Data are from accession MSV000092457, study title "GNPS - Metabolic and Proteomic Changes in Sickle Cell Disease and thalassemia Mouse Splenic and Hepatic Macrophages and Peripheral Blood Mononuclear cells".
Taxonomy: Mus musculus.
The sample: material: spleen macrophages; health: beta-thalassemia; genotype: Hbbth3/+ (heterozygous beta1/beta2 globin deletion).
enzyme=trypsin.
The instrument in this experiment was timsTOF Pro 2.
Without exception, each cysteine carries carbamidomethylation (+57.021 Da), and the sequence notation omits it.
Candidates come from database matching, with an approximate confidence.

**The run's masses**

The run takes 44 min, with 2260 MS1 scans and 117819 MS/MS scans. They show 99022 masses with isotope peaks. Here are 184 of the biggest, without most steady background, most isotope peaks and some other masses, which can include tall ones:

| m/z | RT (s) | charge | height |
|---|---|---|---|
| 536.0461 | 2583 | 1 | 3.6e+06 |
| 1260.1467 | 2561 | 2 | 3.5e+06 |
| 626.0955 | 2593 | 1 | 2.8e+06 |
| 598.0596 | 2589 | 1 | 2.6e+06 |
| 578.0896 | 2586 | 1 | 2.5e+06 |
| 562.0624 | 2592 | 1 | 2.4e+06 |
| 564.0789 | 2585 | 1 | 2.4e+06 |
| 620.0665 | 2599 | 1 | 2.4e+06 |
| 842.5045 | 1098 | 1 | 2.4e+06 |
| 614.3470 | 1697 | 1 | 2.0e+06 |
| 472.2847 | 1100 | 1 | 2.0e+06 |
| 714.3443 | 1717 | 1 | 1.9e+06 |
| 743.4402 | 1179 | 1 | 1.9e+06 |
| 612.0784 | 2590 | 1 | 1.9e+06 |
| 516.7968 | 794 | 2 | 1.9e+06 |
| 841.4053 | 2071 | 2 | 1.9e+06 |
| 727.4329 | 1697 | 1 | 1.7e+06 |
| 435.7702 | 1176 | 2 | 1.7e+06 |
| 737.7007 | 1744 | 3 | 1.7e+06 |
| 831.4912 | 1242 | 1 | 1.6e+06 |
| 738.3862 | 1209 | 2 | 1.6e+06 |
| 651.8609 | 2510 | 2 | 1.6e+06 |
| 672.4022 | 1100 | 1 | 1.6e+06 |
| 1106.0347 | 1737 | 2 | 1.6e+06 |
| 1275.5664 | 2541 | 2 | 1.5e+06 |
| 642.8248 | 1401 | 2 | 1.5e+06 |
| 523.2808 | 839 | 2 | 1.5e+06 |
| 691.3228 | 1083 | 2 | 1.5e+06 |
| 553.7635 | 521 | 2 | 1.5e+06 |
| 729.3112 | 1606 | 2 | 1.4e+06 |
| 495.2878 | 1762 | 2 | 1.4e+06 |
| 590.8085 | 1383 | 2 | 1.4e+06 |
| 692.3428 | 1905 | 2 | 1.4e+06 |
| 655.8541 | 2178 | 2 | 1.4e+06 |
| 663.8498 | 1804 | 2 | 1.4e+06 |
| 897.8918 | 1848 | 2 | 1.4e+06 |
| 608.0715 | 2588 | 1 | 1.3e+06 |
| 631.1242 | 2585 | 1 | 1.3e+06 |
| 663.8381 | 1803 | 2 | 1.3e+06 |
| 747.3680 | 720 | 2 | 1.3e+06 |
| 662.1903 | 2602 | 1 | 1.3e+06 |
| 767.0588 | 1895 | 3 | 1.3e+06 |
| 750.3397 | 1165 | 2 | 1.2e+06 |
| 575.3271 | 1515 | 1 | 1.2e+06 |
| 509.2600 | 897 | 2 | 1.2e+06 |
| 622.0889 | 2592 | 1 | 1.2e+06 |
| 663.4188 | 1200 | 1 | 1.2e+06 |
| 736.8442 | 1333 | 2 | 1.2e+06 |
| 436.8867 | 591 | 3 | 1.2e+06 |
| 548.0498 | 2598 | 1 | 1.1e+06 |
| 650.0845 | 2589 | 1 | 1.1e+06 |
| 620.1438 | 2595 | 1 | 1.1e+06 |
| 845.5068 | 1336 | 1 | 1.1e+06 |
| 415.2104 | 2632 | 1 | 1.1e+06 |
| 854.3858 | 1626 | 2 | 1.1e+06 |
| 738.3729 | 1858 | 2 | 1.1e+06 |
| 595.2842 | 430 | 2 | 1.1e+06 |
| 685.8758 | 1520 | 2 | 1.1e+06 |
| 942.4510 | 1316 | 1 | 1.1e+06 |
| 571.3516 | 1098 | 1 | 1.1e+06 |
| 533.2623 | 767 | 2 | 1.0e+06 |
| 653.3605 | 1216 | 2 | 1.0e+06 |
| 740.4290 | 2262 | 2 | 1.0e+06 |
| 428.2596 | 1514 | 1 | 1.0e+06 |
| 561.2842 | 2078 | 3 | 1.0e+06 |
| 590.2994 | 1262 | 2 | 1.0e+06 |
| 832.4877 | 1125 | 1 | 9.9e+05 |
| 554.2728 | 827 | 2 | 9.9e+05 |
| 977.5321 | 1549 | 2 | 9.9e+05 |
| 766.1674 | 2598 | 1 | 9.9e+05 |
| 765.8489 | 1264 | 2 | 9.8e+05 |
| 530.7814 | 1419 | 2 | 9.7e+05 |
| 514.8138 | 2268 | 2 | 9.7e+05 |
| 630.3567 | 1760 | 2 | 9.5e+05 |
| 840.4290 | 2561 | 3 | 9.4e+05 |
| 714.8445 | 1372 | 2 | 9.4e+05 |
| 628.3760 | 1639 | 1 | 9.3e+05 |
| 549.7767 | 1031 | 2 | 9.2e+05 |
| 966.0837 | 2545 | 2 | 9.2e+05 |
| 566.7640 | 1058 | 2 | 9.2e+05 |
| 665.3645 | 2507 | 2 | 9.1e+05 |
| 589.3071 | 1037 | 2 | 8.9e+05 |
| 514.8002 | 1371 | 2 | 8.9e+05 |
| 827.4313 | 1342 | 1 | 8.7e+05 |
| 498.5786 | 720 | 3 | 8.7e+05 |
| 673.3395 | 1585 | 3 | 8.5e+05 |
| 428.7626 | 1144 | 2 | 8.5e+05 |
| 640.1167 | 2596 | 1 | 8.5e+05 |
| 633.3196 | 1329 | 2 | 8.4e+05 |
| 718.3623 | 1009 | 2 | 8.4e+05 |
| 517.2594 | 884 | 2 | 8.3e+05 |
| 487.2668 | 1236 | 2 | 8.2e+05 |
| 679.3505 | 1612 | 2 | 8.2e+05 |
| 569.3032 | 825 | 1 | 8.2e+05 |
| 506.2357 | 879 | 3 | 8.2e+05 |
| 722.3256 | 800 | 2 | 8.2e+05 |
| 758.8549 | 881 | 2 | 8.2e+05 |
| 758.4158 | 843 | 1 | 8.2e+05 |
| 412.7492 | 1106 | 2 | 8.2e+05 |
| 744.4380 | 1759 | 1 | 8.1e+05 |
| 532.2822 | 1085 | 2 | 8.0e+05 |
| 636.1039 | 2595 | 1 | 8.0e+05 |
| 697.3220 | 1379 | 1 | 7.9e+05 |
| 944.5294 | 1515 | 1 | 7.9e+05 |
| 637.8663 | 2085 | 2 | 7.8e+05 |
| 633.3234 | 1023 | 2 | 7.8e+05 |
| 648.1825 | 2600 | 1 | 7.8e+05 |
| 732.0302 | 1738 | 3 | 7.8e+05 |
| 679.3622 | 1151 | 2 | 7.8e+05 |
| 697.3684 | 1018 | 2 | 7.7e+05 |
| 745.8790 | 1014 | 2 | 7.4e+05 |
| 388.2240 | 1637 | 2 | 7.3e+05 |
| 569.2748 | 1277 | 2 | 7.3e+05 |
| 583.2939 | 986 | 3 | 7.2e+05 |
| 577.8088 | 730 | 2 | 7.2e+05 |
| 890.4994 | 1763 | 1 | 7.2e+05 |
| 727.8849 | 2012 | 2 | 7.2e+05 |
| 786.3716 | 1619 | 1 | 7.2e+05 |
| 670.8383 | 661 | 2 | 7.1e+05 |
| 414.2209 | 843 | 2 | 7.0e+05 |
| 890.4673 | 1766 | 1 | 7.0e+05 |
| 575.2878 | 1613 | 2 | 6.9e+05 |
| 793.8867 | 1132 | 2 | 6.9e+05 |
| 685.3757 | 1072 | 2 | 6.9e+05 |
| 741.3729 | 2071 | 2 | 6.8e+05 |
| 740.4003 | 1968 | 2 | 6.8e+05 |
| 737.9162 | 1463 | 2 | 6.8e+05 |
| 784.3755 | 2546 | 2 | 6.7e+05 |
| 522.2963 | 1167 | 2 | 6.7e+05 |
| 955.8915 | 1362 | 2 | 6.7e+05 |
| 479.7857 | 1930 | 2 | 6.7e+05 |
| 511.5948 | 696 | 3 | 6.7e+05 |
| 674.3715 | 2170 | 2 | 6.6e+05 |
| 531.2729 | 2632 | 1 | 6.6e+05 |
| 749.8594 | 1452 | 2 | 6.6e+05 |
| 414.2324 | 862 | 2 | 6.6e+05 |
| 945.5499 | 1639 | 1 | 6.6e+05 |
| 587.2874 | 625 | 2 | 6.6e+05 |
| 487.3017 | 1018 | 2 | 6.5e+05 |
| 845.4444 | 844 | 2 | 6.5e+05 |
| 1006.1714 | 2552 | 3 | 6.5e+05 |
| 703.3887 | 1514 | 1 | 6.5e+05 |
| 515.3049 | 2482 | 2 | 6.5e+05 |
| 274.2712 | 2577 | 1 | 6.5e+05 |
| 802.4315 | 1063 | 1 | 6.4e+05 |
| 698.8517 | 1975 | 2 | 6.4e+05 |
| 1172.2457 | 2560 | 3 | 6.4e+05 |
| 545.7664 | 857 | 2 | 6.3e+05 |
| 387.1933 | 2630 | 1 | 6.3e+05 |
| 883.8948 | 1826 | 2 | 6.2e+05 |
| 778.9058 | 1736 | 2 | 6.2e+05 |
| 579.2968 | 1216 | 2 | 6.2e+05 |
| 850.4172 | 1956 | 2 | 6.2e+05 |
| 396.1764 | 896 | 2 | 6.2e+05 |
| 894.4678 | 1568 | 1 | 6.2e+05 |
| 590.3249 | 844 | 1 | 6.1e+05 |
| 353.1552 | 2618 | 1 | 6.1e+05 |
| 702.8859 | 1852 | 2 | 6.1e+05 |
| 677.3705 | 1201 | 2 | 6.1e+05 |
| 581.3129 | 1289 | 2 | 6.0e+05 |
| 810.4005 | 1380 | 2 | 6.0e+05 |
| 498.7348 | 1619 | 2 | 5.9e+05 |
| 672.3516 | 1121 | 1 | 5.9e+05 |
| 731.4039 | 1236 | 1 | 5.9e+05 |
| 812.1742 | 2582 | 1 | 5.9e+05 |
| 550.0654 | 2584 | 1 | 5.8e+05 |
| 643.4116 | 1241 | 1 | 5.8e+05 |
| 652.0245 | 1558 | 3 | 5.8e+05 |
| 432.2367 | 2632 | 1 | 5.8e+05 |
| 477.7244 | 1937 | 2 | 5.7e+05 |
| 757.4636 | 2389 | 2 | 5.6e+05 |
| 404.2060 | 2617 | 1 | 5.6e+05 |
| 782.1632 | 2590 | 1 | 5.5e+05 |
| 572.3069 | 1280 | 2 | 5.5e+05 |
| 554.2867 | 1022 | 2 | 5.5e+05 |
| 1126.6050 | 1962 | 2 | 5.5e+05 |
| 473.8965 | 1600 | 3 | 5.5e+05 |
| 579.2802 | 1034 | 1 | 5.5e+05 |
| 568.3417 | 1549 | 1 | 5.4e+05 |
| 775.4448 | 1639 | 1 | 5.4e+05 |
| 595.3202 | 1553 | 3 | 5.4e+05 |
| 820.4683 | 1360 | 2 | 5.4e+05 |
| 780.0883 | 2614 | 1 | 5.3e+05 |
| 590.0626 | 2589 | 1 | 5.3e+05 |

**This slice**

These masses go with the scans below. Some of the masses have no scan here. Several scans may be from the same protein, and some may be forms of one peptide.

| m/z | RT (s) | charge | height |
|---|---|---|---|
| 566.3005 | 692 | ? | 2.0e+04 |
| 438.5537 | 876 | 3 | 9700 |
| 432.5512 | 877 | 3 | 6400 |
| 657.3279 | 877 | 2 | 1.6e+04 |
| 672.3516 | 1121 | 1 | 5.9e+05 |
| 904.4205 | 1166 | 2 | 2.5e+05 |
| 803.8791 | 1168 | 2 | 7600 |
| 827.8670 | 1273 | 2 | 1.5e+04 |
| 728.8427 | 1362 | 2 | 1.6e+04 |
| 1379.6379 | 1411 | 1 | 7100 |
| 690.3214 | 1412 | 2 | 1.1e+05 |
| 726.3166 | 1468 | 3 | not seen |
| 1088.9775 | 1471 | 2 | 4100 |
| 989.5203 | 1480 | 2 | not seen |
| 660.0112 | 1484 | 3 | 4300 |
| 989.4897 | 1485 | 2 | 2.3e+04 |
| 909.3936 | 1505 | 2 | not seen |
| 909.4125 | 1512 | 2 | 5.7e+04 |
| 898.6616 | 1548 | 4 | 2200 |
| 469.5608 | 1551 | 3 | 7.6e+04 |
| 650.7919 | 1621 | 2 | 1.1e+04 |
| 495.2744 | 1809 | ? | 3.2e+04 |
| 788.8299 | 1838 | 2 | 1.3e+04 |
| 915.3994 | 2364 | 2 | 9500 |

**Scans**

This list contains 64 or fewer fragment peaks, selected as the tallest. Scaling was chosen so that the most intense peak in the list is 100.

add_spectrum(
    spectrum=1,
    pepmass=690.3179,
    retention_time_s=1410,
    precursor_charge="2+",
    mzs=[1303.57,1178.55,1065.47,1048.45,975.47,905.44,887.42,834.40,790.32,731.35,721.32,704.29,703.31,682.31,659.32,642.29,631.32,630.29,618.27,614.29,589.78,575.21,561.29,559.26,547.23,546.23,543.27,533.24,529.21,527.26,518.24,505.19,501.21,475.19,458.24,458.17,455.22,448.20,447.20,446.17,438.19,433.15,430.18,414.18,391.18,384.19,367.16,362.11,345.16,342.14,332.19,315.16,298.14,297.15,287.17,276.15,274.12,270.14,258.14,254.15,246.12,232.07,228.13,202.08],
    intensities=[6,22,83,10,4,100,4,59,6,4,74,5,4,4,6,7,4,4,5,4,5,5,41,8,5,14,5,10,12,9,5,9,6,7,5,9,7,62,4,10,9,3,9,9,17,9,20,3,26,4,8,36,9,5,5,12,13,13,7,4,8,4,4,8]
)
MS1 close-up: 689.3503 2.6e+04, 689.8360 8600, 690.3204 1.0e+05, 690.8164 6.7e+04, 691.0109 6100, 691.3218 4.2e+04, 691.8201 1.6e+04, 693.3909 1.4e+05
Candidates, best first:
1. SNLCALCIGDEK | 99%
Source protein: Lactotransferrin (Ltf, P08071)
Fragment ions: [(202.08, "b2"), (228.13, "internal-NL"), (232.07, "internal-CA"), (246.12, "internal-LC-CO"), (258.14, "y2-H2O"), (274.12, "internal-LC"), (276.15, "y2"), (287.17, "a3"), (297.15, "b3-H2O"), (298.14, "b3-NH3"), (315.16, "b3"), (345.16, "internal-LCA"), (391.18, "y3"), (446.17, "internal-CIGD"), (447.20, "a4"), (448.20, "y4"), (458.17, "b4-NH3"), (458.24, "internal-LCAL"), (475.19, "b4"), (505.19, "internal-CALC"), (518.24, "a5"), (529.21, "b5-NH3"), (533.24, "y9^2+"), (546.23, "b5"), (561.29, "y5"), (589.78, "y10^2+"), (631.32, "a6"), (642.29, "b6-NH3"), (659.32, "b6"), (703.31, "y6-H2O"), (704.29, "y6-NH3"), (721.32, "y6"), (834.40, "y7"), (887.42, "y8-H2O"), (905.44, "y8"), (1065.47, "y9"), (1178.55, "y10")]

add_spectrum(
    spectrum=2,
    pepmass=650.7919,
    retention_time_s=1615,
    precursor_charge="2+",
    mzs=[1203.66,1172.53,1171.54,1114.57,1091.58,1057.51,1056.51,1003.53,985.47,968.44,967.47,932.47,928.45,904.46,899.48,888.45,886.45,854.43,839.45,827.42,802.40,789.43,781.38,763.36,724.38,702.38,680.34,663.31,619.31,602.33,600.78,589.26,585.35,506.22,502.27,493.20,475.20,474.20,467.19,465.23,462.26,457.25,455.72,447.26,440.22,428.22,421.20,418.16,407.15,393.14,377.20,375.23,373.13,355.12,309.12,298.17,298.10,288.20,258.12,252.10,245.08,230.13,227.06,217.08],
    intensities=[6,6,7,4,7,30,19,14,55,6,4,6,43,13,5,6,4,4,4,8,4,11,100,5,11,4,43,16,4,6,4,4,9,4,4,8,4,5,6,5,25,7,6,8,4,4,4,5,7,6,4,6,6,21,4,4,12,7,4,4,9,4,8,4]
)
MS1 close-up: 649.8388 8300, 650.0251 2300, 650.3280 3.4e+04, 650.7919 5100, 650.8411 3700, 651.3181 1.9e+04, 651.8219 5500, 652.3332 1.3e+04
Candidates, best first:
1. EDAGFTW[+31.9898]SSLR | 90%
Source protein: Lactotransferrin (Ltf, P08071)
Fragment ions: [(217.08, "a2"), (227.06, "b2-H2O"), (245.08, "b2"), (288.20, "y2"), (298.10, "b3-H2O"), (355.12, "b4-H2O"), (373.13, "b4"), (375.23, "y3"), (393.14, "internal-W[+31.9898]SS"), (407.15, "internal-TW[+31.9898]S"), (455.72, "y7-H2O^2+"), (462.26, "y4"), (467.19, "internal-FTW[+31.9898]"), (506.22, "internal-W[+31.9898]SSL"), (663.31, "y5-NH3"), (680.34, "y5"), (763.36, "y6-H2O"), (781.38, "y6"), (928.45, "y7"), (967.47, "y8-H2O"), (968.44, "y8-NH3"), (985.47, "y8"), (1056.51, "y9"), (1171.54, "y10")]

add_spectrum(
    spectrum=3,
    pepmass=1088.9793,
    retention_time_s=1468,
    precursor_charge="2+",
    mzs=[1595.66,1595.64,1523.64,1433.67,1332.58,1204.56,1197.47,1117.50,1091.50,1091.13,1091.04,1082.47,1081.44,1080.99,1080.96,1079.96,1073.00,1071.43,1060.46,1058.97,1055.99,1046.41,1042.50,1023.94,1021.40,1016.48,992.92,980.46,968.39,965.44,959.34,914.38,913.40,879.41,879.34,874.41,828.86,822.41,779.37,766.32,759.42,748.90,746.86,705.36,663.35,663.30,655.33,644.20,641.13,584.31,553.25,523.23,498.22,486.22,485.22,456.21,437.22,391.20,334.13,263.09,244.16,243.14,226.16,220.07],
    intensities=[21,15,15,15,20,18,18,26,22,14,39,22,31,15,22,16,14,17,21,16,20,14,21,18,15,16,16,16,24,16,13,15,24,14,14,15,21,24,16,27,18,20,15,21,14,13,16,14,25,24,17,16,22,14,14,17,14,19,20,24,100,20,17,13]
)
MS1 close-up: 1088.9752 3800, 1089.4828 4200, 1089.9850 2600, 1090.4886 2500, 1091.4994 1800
Candidates, best first:
1. SCKFNEFFSQSCAPGADPK | 90%
Source protein: Lactotransferrin (Ltf, P08071)
Fragment ions: [(220.07, "a2"), (226.16, "y2-H2O"), (244.16, "y2"), (523.23, "b4"), (584.31, "y6"), (655.33, "y7"), (766.32, "b6"), (913.40, "b7"), (965.44, "y17^2+"), (1060.46, "b8"), (1079.96, "p-H2O^2+"), (1117.50, "y11"), (1523.64, "y14-NH3")]

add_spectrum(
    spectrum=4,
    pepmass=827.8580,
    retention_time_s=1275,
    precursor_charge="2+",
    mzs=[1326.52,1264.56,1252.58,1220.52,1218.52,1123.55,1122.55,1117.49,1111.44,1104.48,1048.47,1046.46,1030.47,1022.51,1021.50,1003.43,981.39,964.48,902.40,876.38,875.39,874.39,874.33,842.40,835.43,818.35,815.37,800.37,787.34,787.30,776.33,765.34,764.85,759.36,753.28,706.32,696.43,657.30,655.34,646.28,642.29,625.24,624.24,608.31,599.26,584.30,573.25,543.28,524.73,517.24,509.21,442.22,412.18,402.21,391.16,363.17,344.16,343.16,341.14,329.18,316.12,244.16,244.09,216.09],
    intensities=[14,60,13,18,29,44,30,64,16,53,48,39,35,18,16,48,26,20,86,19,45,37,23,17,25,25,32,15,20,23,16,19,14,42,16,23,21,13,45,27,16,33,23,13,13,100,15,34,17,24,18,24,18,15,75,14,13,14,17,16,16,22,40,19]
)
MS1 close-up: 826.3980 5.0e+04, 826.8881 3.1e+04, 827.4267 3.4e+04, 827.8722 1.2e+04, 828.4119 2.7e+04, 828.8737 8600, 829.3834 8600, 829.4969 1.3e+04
Relative to scan 3, the neutral mass is about 522.24 Da lighter. The peaks in common include that scan's y2, y6, y7 and y11. Moved by the same mass: scan 3's b7 to 391.16 (b3 here).
Candidates, best first:
1. NEFFSQSCAPGADPK | 99%
Source protein: Lactotransferrin (Ltf, P08071)
Fragment ions: [(216.09, "a2"), (244.09, "b2"), (244.16, "y2"), (363.17, "a3"), (391.16, "b3"), (584.30, "y6"), (655.34, "y7"), (706.32, "y13^2+"), (815.37, "y8"), (902.40, "y9"), (1030.47, "y10"), (1117.49, "y11"), (1264.56, "y12")]

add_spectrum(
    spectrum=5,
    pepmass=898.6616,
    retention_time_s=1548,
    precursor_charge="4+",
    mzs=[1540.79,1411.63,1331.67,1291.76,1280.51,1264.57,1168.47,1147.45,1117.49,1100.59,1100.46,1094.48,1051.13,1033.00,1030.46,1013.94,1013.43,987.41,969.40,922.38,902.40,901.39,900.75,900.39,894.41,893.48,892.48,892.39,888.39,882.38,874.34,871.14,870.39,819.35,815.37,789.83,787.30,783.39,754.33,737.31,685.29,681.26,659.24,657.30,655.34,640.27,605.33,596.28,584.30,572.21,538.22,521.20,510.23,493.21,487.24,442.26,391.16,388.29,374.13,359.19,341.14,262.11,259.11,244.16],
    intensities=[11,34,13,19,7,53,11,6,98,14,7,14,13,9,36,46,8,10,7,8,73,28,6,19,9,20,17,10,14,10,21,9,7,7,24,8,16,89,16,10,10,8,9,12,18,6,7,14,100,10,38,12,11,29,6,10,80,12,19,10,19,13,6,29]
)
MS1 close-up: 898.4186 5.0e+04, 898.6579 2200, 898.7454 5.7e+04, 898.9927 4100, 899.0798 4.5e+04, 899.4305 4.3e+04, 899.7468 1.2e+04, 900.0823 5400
Candidates, best first:
1. FNEFFSQSCAPGADPKSNLCALCIGDEKGENK at M+1 | 75%
2. FNEFFSQSCAPGADPKSN[+0.9840]LCALCIGDEKGENK | 5%
3. FNEFFSQSCAPGADPKSNLCALCIGDEKGEN[+0.9840]K | 5%
Source protein: Lactotransferrin (Ltf, P08071)
Fragment ions (best match): [(262.11, "b2"), (374.13, "b3-NH3"), (391.16, "b3"), (510.23, "a4"), (521.20, "b4-NH3"), (538.22, "b4"), (657.30, "a5"), (685.29, "b5"), (754.33, "b6-H2O"), (882.38, "b7-H2O"), (892.39, "b16^2+"), (900.39, "b7"), (901.39, "b7 M+1"), (969.40, "b8-H2O"), (987.41, "b8"), (1147.45, "b9")]

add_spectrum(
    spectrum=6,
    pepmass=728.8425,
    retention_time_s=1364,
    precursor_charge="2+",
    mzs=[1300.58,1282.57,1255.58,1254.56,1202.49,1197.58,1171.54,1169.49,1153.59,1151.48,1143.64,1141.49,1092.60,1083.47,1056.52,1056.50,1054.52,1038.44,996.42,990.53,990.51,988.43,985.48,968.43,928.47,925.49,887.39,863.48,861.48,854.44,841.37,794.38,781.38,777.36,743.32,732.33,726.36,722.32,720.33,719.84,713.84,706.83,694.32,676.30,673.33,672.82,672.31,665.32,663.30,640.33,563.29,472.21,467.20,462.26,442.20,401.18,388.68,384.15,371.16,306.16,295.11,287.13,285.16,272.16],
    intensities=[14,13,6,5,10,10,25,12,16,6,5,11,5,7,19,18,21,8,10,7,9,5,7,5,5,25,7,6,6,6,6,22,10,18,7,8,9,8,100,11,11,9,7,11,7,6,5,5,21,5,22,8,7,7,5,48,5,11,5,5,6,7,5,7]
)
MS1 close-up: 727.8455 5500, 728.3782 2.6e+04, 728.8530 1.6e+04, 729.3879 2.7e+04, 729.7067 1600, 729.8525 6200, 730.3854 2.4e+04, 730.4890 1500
Compared with scan 2, this peptide measures about 156.10 Da heavier. Shared peaks include scan 2's y4, y6, y8, y9 and y10. Shifted by that mass: scan 2's b2 to 401.18 (b3 here).
Candidates, best first:
1. REDAGFTW[+31.9898]SSLR | 90%
Source protein: Lactotransferrin (Ltf, P08071)
Fragment ions: [(384.15, "b3-NH3"), (401.18, "b3"), (462.26, "y4"), (467.20, "internal-FTW[+31.9898]"), (472.21, "b4"), (663.30, "y5-NH3"), (676.30, "b6"), (719.84, "p-H2O^2+"), (720.33, "p-NH3^2+"), (777.36, "b7"), (781.38, "y6"), (968.43, "y8-NH3"), (985.48, "y8"), (1056.52, "y9"), (1141.49, "a10"), (1151.48, "b10-H2O"), (1169.49, "b10"), (1171.54, "y10"), (1282.57, "b11"), (1300.58, "y11")]

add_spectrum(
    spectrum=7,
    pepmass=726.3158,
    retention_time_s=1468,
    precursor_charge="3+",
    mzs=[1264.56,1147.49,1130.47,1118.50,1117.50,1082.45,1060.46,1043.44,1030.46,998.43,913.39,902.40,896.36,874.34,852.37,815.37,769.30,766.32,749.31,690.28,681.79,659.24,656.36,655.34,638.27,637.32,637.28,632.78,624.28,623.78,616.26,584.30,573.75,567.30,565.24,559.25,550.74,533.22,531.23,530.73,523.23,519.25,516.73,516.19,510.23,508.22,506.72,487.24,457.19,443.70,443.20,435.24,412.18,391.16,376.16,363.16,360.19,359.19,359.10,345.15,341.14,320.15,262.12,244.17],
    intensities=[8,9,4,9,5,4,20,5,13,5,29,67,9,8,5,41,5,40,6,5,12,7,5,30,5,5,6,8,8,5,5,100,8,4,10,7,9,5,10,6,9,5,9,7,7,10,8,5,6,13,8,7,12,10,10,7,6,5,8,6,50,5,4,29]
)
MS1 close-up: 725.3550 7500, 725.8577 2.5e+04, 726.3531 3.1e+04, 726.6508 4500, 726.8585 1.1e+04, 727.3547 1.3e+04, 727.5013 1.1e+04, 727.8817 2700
The same neutral mass as scan 3, in a different charge state and at about the same time. The peaks in common include scan 3's b4, b6, b7, b8, y2, y6, y7 and y11.
Candidates, best first:
1. SCKFNEFFSQSCAPGADPK | 99%
Source protein: Lactotransferrin (Ltf, P08071)
Fragment ions: [(244.17, "y2"), (262.12, "b4^2+"), (341.14, "internal-PGAD"), (345.15, "internal-FSQ-H2O"), (359.19, "y3"), (363.16, "internal-FSQ"), (376.16, "b3"), (391.16, "internal-FNE"), (443.20, "y9-NH3^2+"), (457.19, "b7^2+"), (487.24, "y5"), (506.72, "y10-H2O^2+"), (510.23, "internal-FFSQ"), (523.23, "b4"), (530.73, "b8^2+"), (550.74, "y11-NH3^2+"), (559.25, "y11^2+"), (565.24, "b9-H2O^2+"), (584.30, "y6"), (623.78, "y12-H2O^2+"), (624.28, "y12-NH3^2+"), (632.78, "y12^2+"), (637.28, "b5"), (637.32, "y7-H2O"), (638.27, "b10^2+"), (655.34, "y7"), (681.79, "b11^2+"), (749.31, "b6-NH3"), (766.32, "b6"), (815.37, "y8"), (896.36, "b7-NH3"), (902.40, "y9"), (913.39, "b7"), (1030.46, "y10"), (1043.44, "b8-NH3"), (1060.46, "b8"), (1117.50, "y11"), (1130.47, "b9-NH3"), (1147.49, "b9"), (1264.56, "y12")]

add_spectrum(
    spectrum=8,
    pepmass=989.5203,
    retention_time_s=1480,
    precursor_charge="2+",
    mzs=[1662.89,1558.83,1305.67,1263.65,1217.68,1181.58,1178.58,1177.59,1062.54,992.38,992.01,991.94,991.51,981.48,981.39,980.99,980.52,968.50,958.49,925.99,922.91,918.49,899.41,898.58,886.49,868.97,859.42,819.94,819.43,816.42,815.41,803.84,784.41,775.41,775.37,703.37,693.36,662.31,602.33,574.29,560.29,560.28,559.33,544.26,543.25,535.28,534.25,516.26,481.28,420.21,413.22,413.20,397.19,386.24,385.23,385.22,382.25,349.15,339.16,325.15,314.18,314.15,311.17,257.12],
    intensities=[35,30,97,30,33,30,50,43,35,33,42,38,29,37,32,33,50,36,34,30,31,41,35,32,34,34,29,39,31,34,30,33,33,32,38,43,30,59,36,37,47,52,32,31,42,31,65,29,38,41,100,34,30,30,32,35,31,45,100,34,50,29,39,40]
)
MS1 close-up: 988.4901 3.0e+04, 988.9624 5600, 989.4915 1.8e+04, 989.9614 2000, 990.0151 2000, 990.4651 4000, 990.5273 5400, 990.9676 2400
Candidates, best first:
1. AGNVAFLKDSTVLQNTDGK | 98%
Source protein: Lactotransferrin (Ltf, P08071)
Fragment ions: [(325.15, "b4-NH3"), (385.22, "a5"), (413.22, "b5"), (420.21, "y4"), (534.25, "y5"), (543.25, "b6-NH3"), (560.28, "b6"), (602.33, "b12^2+"), (662.31, "y6"), (958.49, "y9-NH3"), (980.52, "p-H2O^2+"), (980.99, "p-NH3^2+"), (1062.54, "y10"), (1177.59, "y11"), (1305.67, "y12"), (1558.83, "b15")]

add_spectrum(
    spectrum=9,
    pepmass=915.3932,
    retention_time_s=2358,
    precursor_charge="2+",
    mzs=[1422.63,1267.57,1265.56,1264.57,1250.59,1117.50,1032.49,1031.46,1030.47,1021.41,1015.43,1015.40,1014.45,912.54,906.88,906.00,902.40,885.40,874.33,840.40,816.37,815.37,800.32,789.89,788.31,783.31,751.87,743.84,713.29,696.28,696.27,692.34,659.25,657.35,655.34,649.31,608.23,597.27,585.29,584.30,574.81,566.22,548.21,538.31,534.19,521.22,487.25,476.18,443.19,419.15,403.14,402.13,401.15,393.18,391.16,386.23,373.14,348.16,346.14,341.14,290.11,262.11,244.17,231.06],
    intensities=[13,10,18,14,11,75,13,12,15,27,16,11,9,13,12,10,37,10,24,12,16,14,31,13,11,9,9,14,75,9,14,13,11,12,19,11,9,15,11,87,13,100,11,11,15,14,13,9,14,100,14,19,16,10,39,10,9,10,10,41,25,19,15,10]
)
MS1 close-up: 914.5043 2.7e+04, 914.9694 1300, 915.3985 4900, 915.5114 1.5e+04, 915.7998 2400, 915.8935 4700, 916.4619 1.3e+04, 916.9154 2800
Relative to scan 4, the neutral mass is about 175.07 Da heavier. Recurring here: that scan's y2, y6, y7, y8, y9, y10, y11 and y12. Shifted by that mass: that scan's b2 to 419.15 (b3 here), b3 to 566.22 (b4 here).
Candidates, best first:
1. [+27.9949]-FNEFFSQSCAPGADPK | 85%
Source protein: Lactotransferrin (Ltf, P08071)
Fragment ions: [(244.17, "y2"), (262.11, "a2"), (290.11, "b2"), (341.14, "internal-PGAD"), (391.16, "a3"), (401.15, "b3-H2O"), (402.13, "b3-NH3"), (419.15, "b3"), (443.19, "y9-NH3^2+"), (487.25, "y5"), (548.21, "b4-H2O"), (566.22, "b4"), (584.30, "y6"), (655.34, "y7"), (696.27, "b5-NH3"), (713.29, "b5"), (783.31, "b6-NH3"), (800.32, "b6"), (815.37, "y8"), (902.40, "y9"), (906.88, "p-NH3^2+"), (1015.40, "b8"), (1030.47, "y10"), (1117.50, "y11"), (1264.57, "y12"), (1265.56, "y12 M+1")]

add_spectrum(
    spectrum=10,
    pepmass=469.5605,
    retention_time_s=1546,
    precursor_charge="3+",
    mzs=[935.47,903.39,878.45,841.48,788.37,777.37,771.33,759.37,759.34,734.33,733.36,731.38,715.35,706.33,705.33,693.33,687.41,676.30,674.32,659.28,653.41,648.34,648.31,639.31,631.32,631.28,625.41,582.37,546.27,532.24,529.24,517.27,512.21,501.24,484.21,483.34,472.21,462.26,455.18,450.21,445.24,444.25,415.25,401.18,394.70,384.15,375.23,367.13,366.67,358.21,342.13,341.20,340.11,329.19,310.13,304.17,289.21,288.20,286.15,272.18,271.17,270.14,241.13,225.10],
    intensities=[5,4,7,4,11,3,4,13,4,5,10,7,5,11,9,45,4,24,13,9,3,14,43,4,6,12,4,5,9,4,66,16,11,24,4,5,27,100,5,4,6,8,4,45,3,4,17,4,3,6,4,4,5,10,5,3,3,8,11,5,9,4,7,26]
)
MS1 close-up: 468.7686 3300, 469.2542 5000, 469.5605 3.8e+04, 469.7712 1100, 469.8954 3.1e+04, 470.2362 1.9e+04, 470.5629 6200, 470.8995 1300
Relative to scan 6, the neutral mass is about 50.01 Da lighter. The peaks in common include that scan's b3, b4, b6 and y4. Shifted by that mass: that scan's y6 to 731.38, y8 to 935.47.
Candidates, best first:
1. REDAGFT[-18.0106]WSSLR | 90%
Source protein: Lactotransferrin (Ltf, P08071)
Fragment ions: [(271.17, "y2-NH3"), (286.15, "b2"), (288.20, "y2"), (358.21, "y3-NH3"), (375.23, "y3"), (384.15, "b3-NH3"), (401.18, "b3"), (444.25, "y4-H2O"), (445.24, "y4-NH3"), (455.18, "b4-NH3"), (462.26, "y4"), (472.21, "b4"), (501.24, "a5"), (512.21, "b5-NH3"), (529.24, "b5"), (631.32, "y5-NH3"), (648.31, "a6"), (648.34, "y5"), (659.28, "b6-NH3"), (676.30, "b6"), (731.38, "y6"), (759.34, "b7"), (878.45, "y7"), (935.47, "y8")]

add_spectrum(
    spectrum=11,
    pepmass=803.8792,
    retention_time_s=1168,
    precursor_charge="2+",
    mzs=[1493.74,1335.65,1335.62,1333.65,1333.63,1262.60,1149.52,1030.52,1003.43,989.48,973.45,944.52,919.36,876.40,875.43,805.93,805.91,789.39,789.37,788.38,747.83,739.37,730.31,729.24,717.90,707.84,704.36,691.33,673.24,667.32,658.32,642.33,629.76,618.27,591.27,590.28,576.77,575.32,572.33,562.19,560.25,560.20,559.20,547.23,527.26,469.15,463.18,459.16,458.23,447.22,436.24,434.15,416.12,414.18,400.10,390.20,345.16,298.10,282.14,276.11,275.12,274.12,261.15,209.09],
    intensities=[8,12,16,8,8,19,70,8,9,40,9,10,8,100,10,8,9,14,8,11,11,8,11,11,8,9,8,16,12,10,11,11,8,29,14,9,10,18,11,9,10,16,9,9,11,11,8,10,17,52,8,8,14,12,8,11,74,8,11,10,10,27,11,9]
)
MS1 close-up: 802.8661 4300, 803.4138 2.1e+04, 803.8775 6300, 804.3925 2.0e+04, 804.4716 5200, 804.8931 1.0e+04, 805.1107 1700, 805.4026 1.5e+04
Candidates, best first:
1. LCALCIGDEKGENK | 99%
Source protein: Lactotransferrin (Ltf, P08071)
Fragment ions: [(261.15, "y2"), (274.12, "b2"), (345.16, "b3"), (390.20, "y3"), (447.22, "y4"), (458.23, "b4"), (575.32, "y5"), (590.28, "a5"), (618.27, "b5"), (658.32, "y12-H2O^2+"), (667.32, "y12^2+"), (704.36, "y6"), (788.38, "b7"), (876.40, "y8"), (989.48, "y9"), (1149.52, "y10"), (1262.60, "y11"), (1333.65, "y12")]

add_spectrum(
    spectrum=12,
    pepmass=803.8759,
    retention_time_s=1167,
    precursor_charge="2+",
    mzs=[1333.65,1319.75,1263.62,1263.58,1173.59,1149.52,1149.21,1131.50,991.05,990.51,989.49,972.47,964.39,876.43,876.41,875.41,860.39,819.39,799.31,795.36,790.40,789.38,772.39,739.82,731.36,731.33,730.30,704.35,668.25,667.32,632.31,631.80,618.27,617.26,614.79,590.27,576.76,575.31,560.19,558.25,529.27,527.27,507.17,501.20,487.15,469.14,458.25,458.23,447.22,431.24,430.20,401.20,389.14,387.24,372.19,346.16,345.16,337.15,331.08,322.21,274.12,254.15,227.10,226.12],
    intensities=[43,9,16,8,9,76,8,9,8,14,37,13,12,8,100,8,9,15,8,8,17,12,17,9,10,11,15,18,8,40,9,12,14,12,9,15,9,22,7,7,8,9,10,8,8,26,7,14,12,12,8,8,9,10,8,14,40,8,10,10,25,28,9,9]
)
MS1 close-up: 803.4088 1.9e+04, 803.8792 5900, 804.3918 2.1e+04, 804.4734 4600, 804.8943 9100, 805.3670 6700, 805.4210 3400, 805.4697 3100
Same precursor as scan 11 and at about the same time. Recurring here: scan 11's y4, y5, y6, y8, y9, y10, y12 and y12^2+.
Candidates, best first:
1. LCALCIGDEKGENK | 99%
Source protein: Lactotransferrin (Ltf, P08071)
Fragment ions: [(274.12, "b2"), (345.16, "b3"), (372.19, "y3-H2O"), (401.20, "y7-H2O^2+"), (430.20, "y4-NH3"), (447.22, "y4"), (458.25, "b4"), (575.31, "y5"), (618.27, "b5"), (631.80, "y11^2+"), (667.32, "y12^2+"), (704.35, "y6"), (731.36, "b6"), (795.36, "p-NH3^2+"), (819.39, "y7"), (876.41, "y8"), (972.47, "y9-NH3"), (989.49, "y9"), (1131.50, "y10-H2O"), (1149.52, "y10"), (1333.65, "y12")]

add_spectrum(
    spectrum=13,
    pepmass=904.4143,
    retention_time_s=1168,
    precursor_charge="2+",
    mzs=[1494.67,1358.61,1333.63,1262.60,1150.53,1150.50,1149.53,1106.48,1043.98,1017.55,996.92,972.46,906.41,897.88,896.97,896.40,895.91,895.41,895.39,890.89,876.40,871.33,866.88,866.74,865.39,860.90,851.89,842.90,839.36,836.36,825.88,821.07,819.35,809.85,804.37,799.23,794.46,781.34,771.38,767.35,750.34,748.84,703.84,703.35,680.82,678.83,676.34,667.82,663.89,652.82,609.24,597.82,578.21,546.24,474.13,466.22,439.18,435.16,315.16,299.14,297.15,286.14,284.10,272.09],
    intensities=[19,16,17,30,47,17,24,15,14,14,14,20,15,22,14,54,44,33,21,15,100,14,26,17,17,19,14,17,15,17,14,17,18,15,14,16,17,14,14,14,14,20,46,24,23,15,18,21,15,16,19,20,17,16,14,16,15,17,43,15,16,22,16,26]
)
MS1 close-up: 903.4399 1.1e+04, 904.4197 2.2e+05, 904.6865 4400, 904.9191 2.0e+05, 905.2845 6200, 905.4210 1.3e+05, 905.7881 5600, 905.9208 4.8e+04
Relative to scan 11, this peptide measures about 201.07 Da heavier. Recurring here: that scan's y8, y10, y11 and y12. Shifted by that mass: that scan's b3 to 546.24 (b5 here), b5 to 819.35 (b7 here).
Candidates, best first:
1. SNLCALCIGDEKGENK | 90%
Source protein: Lactotransferrin (Ltf, P08071)
Fragment ions: [(286.14, "internal-IGD"), (297.15, "b3-H2O"), (315.16, "b3"), (546.24, "b5"), (819.35, "b7"), (851.89, "y15-H2O^2+"), (860.90, "y15^2+"), (876.40, "y8"), (895.41, "p-H2O^2+"), (895.91, "p-NH3^2+"), (896.40, "p-NH3^2+ M+1"), (972.46, "y9-NH3"), (1149.53, "y10"), (1262.60, "y11"), (1333.63, "y12")]

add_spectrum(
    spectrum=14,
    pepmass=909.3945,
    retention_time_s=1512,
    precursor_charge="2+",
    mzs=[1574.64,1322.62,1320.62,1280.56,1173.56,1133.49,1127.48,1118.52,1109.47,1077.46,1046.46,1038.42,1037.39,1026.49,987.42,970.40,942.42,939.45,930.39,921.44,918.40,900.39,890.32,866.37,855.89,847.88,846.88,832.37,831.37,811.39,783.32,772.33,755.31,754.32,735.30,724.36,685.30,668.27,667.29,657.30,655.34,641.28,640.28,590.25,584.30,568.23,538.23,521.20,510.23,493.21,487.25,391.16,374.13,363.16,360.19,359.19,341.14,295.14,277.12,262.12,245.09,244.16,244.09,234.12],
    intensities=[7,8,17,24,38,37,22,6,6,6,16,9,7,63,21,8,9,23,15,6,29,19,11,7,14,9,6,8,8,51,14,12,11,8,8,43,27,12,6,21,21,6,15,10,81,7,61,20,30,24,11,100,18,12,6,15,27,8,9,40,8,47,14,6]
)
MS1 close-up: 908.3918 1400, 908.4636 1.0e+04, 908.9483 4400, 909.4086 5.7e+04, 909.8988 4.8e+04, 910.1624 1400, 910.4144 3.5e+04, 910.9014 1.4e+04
Candidates, best first: not identified

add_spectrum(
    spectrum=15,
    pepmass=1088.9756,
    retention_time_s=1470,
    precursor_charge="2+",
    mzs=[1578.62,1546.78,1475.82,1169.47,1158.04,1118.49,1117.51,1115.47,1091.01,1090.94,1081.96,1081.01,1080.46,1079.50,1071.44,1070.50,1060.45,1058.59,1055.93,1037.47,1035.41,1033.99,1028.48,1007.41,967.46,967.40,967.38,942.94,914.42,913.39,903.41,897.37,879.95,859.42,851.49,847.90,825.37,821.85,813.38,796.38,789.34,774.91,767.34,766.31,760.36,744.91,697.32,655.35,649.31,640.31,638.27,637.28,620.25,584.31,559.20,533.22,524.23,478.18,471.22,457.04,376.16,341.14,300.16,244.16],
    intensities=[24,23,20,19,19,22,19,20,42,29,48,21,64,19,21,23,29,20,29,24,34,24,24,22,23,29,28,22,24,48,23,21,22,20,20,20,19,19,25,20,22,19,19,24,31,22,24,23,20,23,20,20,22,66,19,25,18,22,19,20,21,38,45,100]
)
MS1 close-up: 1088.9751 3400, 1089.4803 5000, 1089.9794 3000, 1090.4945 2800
The same precursor as scan 3 and at about the same time. The peaks in common include scan 3's b6, b7, b8, y2, y6 and y11.
Candidates, best first:
1. SCKFNEFFSQSCAPGADPK | 98%
Source protein: Lactotransferrin (Ltf, P08071)
Fragment ions: [(244.16, "y2"), (376.16, "b3"), (584.31, "y6"), (620.25, "b5-NH3"), (637.28, "b5"), (638.27, "b10^2+"), (655.35, "y7"), (697.32, "y13-H2O^2+"), (766.31, "b6"), (913.39, "b7"), (967.40, "b17^2+"), (1007.41, "b18-NH3^2+"), (1060.45, "b8"), (1080.46, "p-NH3^2+"), (1117.51, "y11")]

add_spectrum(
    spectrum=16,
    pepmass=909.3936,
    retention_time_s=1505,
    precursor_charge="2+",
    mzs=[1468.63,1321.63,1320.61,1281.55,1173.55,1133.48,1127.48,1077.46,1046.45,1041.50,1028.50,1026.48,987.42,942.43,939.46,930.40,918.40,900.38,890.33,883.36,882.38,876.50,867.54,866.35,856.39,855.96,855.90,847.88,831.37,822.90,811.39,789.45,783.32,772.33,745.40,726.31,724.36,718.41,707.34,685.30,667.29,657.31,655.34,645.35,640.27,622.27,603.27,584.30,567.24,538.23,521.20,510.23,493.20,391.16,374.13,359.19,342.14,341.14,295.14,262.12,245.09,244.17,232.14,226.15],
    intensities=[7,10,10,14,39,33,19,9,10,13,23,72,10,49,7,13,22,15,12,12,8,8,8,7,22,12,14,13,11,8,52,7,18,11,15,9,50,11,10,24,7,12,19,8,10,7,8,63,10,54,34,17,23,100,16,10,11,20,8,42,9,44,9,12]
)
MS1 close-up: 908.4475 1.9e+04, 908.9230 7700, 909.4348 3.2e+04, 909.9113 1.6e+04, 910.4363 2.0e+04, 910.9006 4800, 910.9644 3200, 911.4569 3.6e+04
Candidates, best first: not identified

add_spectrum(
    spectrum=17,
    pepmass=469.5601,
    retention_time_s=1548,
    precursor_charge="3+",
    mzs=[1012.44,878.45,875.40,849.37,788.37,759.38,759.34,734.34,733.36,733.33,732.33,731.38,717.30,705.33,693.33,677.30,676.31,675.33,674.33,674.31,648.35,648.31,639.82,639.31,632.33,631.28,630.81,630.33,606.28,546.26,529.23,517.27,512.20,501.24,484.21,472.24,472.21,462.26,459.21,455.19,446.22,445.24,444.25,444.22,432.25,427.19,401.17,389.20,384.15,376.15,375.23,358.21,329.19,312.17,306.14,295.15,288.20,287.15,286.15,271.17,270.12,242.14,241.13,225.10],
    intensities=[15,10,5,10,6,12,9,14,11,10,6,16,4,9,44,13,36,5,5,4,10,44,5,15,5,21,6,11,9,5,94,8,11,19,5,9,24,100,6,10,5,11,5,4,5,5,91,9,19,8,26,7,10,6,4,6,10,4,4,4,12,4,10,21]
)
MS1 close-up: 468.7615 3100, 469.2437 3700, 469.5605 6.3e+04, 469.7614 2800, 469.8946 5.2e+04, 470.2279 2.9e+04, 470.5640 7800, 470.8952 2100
The same precursor as scan 10 and at about the same time. The peaks in common include that scan's b6, b7, y2, y3, y4, y5, y6 and y7.
Candidates, best first:
1. REDAGFT[-18.0106]WSSLR | 90%
Source protein: Lactotransferrin (Ltf, P08071)
Fragment ions: [(270.12, "internal-T[-18.0106]W"), (271.17, "y2-NH3"), (286.15, "b2"), (288.20, "y2"), (358.21, "y3-NH3"), (375.23, "y3"), (384.15, "b3-NH3"), (401.17, "b3"), (444.22, "a4"), (444.25, "y4-H2O"), (445.24, "y4-NH3"), (455.19, "b4-NH3"), (462.26, "y4"), (472.21, "b4"), (501.24, "a5"), (512.20, "b5-NH3"), (529.23, "b5"), (630.33, "y5-H2O"), (648.31, "a6"), (648.35, "y5"), (676.31, "b6"), (731.38, "y6"), (759.34, "b7"), (878.45, "y7")]

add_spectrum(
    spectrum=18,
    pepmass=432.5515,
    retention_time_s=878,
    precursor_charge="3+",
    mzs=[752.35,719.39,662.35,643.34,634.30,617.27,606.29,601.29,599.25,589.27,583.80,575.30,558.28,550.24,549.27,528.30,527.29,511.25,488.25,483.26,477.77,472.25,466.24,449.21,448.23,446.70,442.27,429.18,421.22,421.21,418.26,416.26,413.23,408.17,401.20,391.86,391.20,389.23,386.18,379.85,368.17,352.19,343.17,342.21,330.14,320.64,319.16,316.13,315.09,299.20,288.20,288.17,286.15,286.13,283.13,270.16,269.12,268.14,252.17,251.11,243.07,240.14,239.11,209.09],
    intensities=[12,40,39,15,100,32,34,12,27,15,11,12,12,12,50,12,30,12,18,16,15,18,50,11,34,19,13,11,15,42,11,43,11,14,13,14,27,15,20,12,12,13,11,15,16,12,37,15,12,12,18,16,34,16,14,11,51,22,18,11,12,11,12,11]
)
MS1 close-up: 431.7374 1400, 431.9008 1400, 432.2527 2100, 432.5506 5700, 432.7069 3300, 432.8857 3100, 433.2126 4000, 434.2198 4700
Candidates, best first:
1. ERYQGYT[-18.0106]GALR | 85%
Source protein: Lactotransferrin (Ltf, P08071)
Fragment ions: [(268.14, "b2-H2O"), (269.12, "b2-NH3"), (286.15, "b2"), (342.21, "y3-NH3"), (416.26, "y4"), (421.22, "a3"), (448.23, "internal-RYQ"), (449.21, "b3"), (575.30, "y10-NH3^2+"), (583.80, "y10^2+"), (606.29, "a5"), (617.27, "b5-NH3"), (634.30, "b5"), (662.35, "y6"), (719.39, "y7")]

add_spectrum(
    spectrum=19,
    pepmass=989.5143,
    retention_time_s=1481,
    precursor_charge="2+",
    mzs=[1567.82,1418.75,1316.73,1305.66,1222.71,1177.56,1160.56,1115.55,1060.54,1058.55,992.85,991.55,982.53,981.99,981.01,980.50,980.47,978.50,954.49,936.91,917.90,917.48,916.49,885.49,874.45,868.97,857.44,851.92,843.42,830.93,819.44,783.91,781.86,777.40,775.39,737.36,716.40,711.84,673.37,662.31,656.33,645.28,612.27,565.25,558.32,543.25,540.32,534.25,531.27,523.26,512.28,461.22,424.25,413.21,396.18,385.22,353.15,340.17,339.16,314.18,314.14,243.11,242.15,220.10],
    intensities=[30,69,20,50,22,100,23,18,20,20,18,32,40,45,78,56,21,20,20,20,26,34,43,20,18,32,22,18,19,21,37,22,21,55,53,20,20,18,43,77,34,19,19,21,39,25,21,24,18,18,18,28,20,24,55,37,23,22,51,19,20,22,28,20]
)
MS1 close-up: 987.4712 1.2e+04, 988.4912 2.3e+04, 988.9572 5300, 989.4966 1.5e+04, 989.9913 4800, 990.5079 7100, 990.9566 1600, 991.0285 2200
The same precursor as scan 8 and at about the same time. The peaks in common include scan 8's b5, y5, y6, y11 and y12.
Candidates, best first:
1. AGNVAFLKDSTVLQNTDGK | 98%
Source protein: Lactotransferrin (Ltf, P08071)
Fragment ions: [(243.11, "b3"), (396.18, "b5-NH3"), (413.21, "b5"), (523.26, "y10-NH3^2+"), (534.25, "y5"), (543.25, "b6-NH3"), (645.28, "y6-NH3"), (656.33, "b7-NH3"), (662.31, "y6"), (673.37, "b7"), (775.39, "y7"), (857.44, "y8-NH3"), (874.45, "y8"), (916.49, "b9"), (980.50, "p-H2O^2+"), (981.01, "p-NH3^2+"), (1160.56, "y11-NH3"), (1177.56, "y11"), (1305.66, "y12"), (1316.73, "b13"), (1418.75, "y13")]

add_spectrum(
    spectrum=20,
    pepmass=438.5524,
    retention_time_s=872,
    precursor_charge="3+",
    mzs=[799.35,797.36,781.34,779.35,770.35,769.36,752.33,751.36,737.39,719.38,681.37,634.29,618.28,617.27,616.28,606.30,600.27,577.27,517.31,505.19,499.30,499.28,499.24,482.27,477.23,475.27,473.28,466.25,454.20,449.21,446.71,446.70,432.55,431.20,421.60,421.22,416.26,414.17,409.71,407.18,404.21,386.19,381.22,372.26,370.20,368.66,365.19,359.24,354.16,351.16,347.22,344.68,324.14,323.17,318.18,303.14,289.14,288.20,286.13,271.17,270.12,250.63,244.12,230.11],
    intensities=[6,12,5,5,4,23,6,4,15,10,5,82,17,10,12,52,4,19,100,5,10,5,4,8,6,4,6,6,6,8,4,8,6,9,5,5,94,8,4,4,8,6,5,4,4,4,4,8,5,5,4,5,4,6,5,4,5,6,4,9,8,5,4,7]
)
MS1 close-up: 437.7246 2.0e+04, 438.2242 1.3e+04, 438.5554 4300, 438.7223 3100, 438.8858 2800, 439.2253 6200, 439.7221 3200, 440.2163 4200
Compared with scan 18, this peptide measures about 18.00 Da heavier. Recurring here: scan 18's b3, b5 and y4. Moved by the same mass: that scan's y7 to 737.39.
Candidates, best first:
1. ERYQGYTGALR | 99%
Source protein: Lactotransferrin (Ltf, P08071)
Fragment ions: [(230.11, "internal-TGA"), (271.17, "y2-NH3"), (288.20, "y2"), (289.14, "b4^2+"), (359.24, "y3"), (416.26, "y4"), (421.22, "a3"), (431.20, "b3-H2O"), (432.55, "p-H2O^3+"), (449.21, "b3"), (499.30, "y5-H2O"), (517.31, "y5"), (577.27, "b4"), (606.30, "a5"), (616.28, "b5-H2O"), (617.27, "b5-NH3"), (634.29, "b5"), (719.38, "y7-H2O"), (737.39, "y7"), (769.36, "a6"), (779.35, "b6-H2O"), (797.36, "b6")]

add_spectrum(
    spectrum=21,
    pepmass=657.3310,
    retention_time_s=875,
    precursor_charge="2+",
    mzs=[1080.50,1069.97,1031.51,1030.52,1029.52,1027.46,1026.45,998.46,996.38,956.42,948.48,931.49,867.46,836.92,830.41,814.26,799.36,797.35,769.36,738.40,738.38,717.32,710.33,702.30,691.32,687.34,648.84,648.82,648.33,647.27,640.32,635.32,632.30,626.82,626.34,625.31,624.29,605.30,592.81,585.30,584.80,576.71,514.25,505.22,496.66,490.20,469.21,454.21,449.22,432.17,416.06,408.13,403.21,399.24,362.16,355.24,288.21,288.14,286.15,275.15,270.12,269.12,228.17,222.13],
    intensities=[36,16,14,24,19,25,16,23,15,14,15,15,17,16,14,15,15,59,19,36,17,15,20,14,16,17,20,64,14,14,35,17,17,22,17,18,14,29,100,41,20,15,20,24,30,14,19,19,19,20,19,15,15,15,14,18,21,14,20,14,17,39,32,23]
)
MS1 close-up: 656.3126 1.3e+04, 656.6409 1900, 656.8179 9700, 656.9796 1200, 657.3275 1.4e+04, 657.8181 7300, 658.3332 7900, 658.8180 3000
Against scan 18, this peptide measures about 18.01 Da heavier. Shared peaks include scan 18's b2 and b3. Shifted by that mass, divided by the ion's charge: that scan's y10^2+ to 592.81.
Candidates, best first:
1. ERYQGYTGALR | 95%
Source protein: Lactotransferrin (Ltf, P08071)
Fragment ions: [(269.12, "b2-NH3"), (286.15, "b2"), (288.21, "y2"), (399.24, "y4-NH3"), (449.22, "b3"), (469.21, "b8-H2O^2+"), (505.22, "b9-NH3^2+"), (592.81, "y10^2+"), (648.33, "p-H2O^2+"), (648.82, "p-NH3^2+"), (769.36, "a6"), (797.35, "b6"), (1026.45, "b9")]

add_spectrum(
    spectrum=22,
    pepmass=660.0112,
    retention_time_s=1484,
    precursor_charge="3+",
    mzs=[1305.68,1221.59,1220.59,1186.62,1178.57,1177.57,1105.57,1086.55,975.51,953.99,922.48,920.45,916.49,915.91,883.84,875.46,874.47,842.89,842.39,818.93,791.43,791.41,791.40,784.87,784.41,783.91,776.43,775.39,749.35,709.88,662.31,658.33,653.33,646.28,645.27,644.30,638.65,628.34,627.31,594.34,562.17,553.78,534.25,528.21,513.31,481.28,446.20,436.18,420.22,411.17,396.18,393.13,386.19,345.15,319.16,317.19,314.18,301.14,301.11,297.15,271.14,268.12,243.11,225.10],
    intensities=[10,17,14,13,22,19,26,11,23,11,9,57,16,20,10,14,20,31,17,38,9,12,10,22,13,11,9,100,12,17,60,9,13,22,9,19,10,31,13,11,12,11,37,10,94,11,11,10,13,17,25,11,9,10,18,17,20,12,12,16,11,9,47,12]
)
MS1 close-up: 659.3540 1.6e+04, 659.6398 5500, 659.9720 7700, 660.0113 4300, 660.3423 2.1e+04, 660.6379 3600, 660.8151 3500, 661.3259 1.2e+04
The same neutral mass as scan 19, at another charge and at about the same time. Recurring here: that scan's b3, b9, y5, y6, y7, y11 and y12.
Candidates, best first:
1. AGNVAFLKDSTVLQNTDGK | 99%
Source protein: Lactotransferrin (Ltf, P08071)
Fragment ions: [(225.10, "b3-H2O"), (243.11, "b3"), (271.14, "internal-GNV"), (319.16, "y3"), (396.18, "b5-NH3"), (534.25, "y5"), (644.30, "y6-H2O"), (645.27, "y6-NH3"), (653.33, "y12^2+"), (662.31, "y6"), (709.88, "y13^2+"), (775.39, "y7"), (818.93, "y15^2+"), (874.47, "y8"), (916.49, "b9"), (953.99, "y18^2+"), (975.51, "y9"), (1086.55, "b11-H2O"), (1177.57, "y11"), (1178.57, "y11 M+1"), (1186.62, "b12-NH3"), (1305.68, "y12")]
Probably co-isolated: FFDANYDGKEYDPVAAR, charge 3, m/z 659.97; its peaks: y5 513.31, y6 628.34, y7 791.40, y8 920.45, y11 1220.59

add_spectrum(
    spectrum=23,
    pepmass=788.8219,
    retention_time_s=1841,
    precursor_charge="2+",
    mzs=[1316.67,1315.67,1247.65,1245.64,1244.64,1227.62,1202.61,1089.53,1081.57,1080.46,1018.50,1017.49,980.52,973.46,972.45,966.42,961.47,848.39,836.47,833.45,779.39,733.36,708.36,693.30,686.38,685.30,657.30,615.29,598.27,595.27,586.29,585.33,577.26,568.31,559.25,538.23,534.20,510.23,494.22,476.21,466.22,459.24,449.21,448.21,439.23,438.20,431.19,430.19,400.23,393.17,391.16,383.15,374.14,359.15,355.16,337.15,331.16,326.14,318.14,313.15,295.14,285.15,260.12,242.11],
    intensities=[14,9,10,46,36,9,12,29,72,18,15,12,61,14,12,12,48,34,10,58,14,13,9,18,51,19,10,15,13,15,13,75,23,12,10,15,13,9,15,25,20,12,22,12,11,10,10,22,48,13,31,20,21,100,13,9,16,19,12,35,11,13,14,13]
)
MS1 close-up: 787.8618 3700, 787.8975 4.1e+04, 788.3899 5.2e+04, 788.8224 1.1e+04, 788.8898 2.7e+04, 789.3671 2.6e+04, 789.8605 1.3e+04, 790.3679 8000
Candidates, best first:
1. FNEFFSQSCAPGAD | 80%
Source protein: Lactotransferrin (Ltf, P08071), if the peptide is right
Fragment ions: [(359.15, "y4"), (391.16, "b3"), (430.19, "y5"), (510.23, "a4"), (538.23, "b4"), (657.30, "a5"), (685.30, "b5")]

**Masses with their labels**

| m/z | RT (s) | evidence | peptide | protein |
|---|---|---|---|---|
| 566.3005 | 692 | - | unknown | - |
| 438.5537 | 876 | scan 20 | ERYQGYTGALR | Ltf |
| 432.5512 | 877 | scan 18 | ERYQGYT[-18.0106]GALR | Ltf |
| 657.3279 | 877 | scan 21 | ERYQGYTGALR | Ltf |
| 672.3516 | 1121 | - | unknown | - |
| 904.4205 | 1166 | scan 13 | SNLCALCIGDEKGENK | Ltf |
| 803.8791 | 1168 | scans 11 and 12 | LCALCIGDEKGENK | Ltf |
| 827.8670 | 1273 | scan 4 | NEFFSQSCAPGADPK | Ltf |
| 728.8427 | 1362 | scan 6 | REDAGFTW[+31.9898]SSLR | Ltf |
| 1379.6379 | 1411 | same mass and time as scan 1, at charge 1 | SNLCALCIGDEK | Ltf |
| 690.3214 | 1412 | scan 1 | SNLCALCIGDEK | Ltf |
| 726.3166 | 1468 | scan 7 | SCKFNEFFSQSCAPGADPK | Ltf |
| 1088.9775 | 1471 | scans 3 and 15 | SCKFNEFFSQSCAPGADPK | Ltf |
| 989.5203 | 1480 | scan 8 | AGNVAFLKDSTVLQNTDGK | Ltf |
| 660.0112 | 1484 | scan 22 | AGNVAFLKDSTVLQNTDGK | Ltf |
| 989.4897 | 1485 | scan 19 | AGNVAFLKDSTVLQNTDGK | Ltf |
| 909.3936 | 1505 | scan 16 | unknown | - |
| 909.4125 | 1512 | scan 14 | unknown | - |
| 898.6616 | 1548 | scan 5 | FNEFFSQSCAPGADPKSNLCALCIGDEKGENK at M+1 (uncertain) | Ltf |
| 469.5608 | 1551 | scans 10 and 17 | REDAGFT[-18.0106]WSSLR | Ltf |
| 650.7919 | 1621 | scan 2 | EDAGFTW[+31.9898]SSLR | Ltf |
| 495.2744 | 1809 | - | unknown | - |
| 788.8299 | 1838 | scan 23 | FNEFFSQSCAPGAD (uncertain) | Ltf, if the peptide is right |
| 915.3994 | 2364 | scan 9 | [+27.9949]-FNEFFSQSCAPGADPK | Ltf |

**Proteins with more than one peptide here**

- Scans 1, 2, 3, 4, 5, 6, 7, 8, 9, 10, 11, 12, 13, 15, 17, 18, 19, 20, 21 and 22: 11 peptides of Lactotransferrin (Ltf, P08071). These scans cover residues 459-470, 498-532, 539-549 and 555-573 of its 707 residues. Scan 23 may belong here too.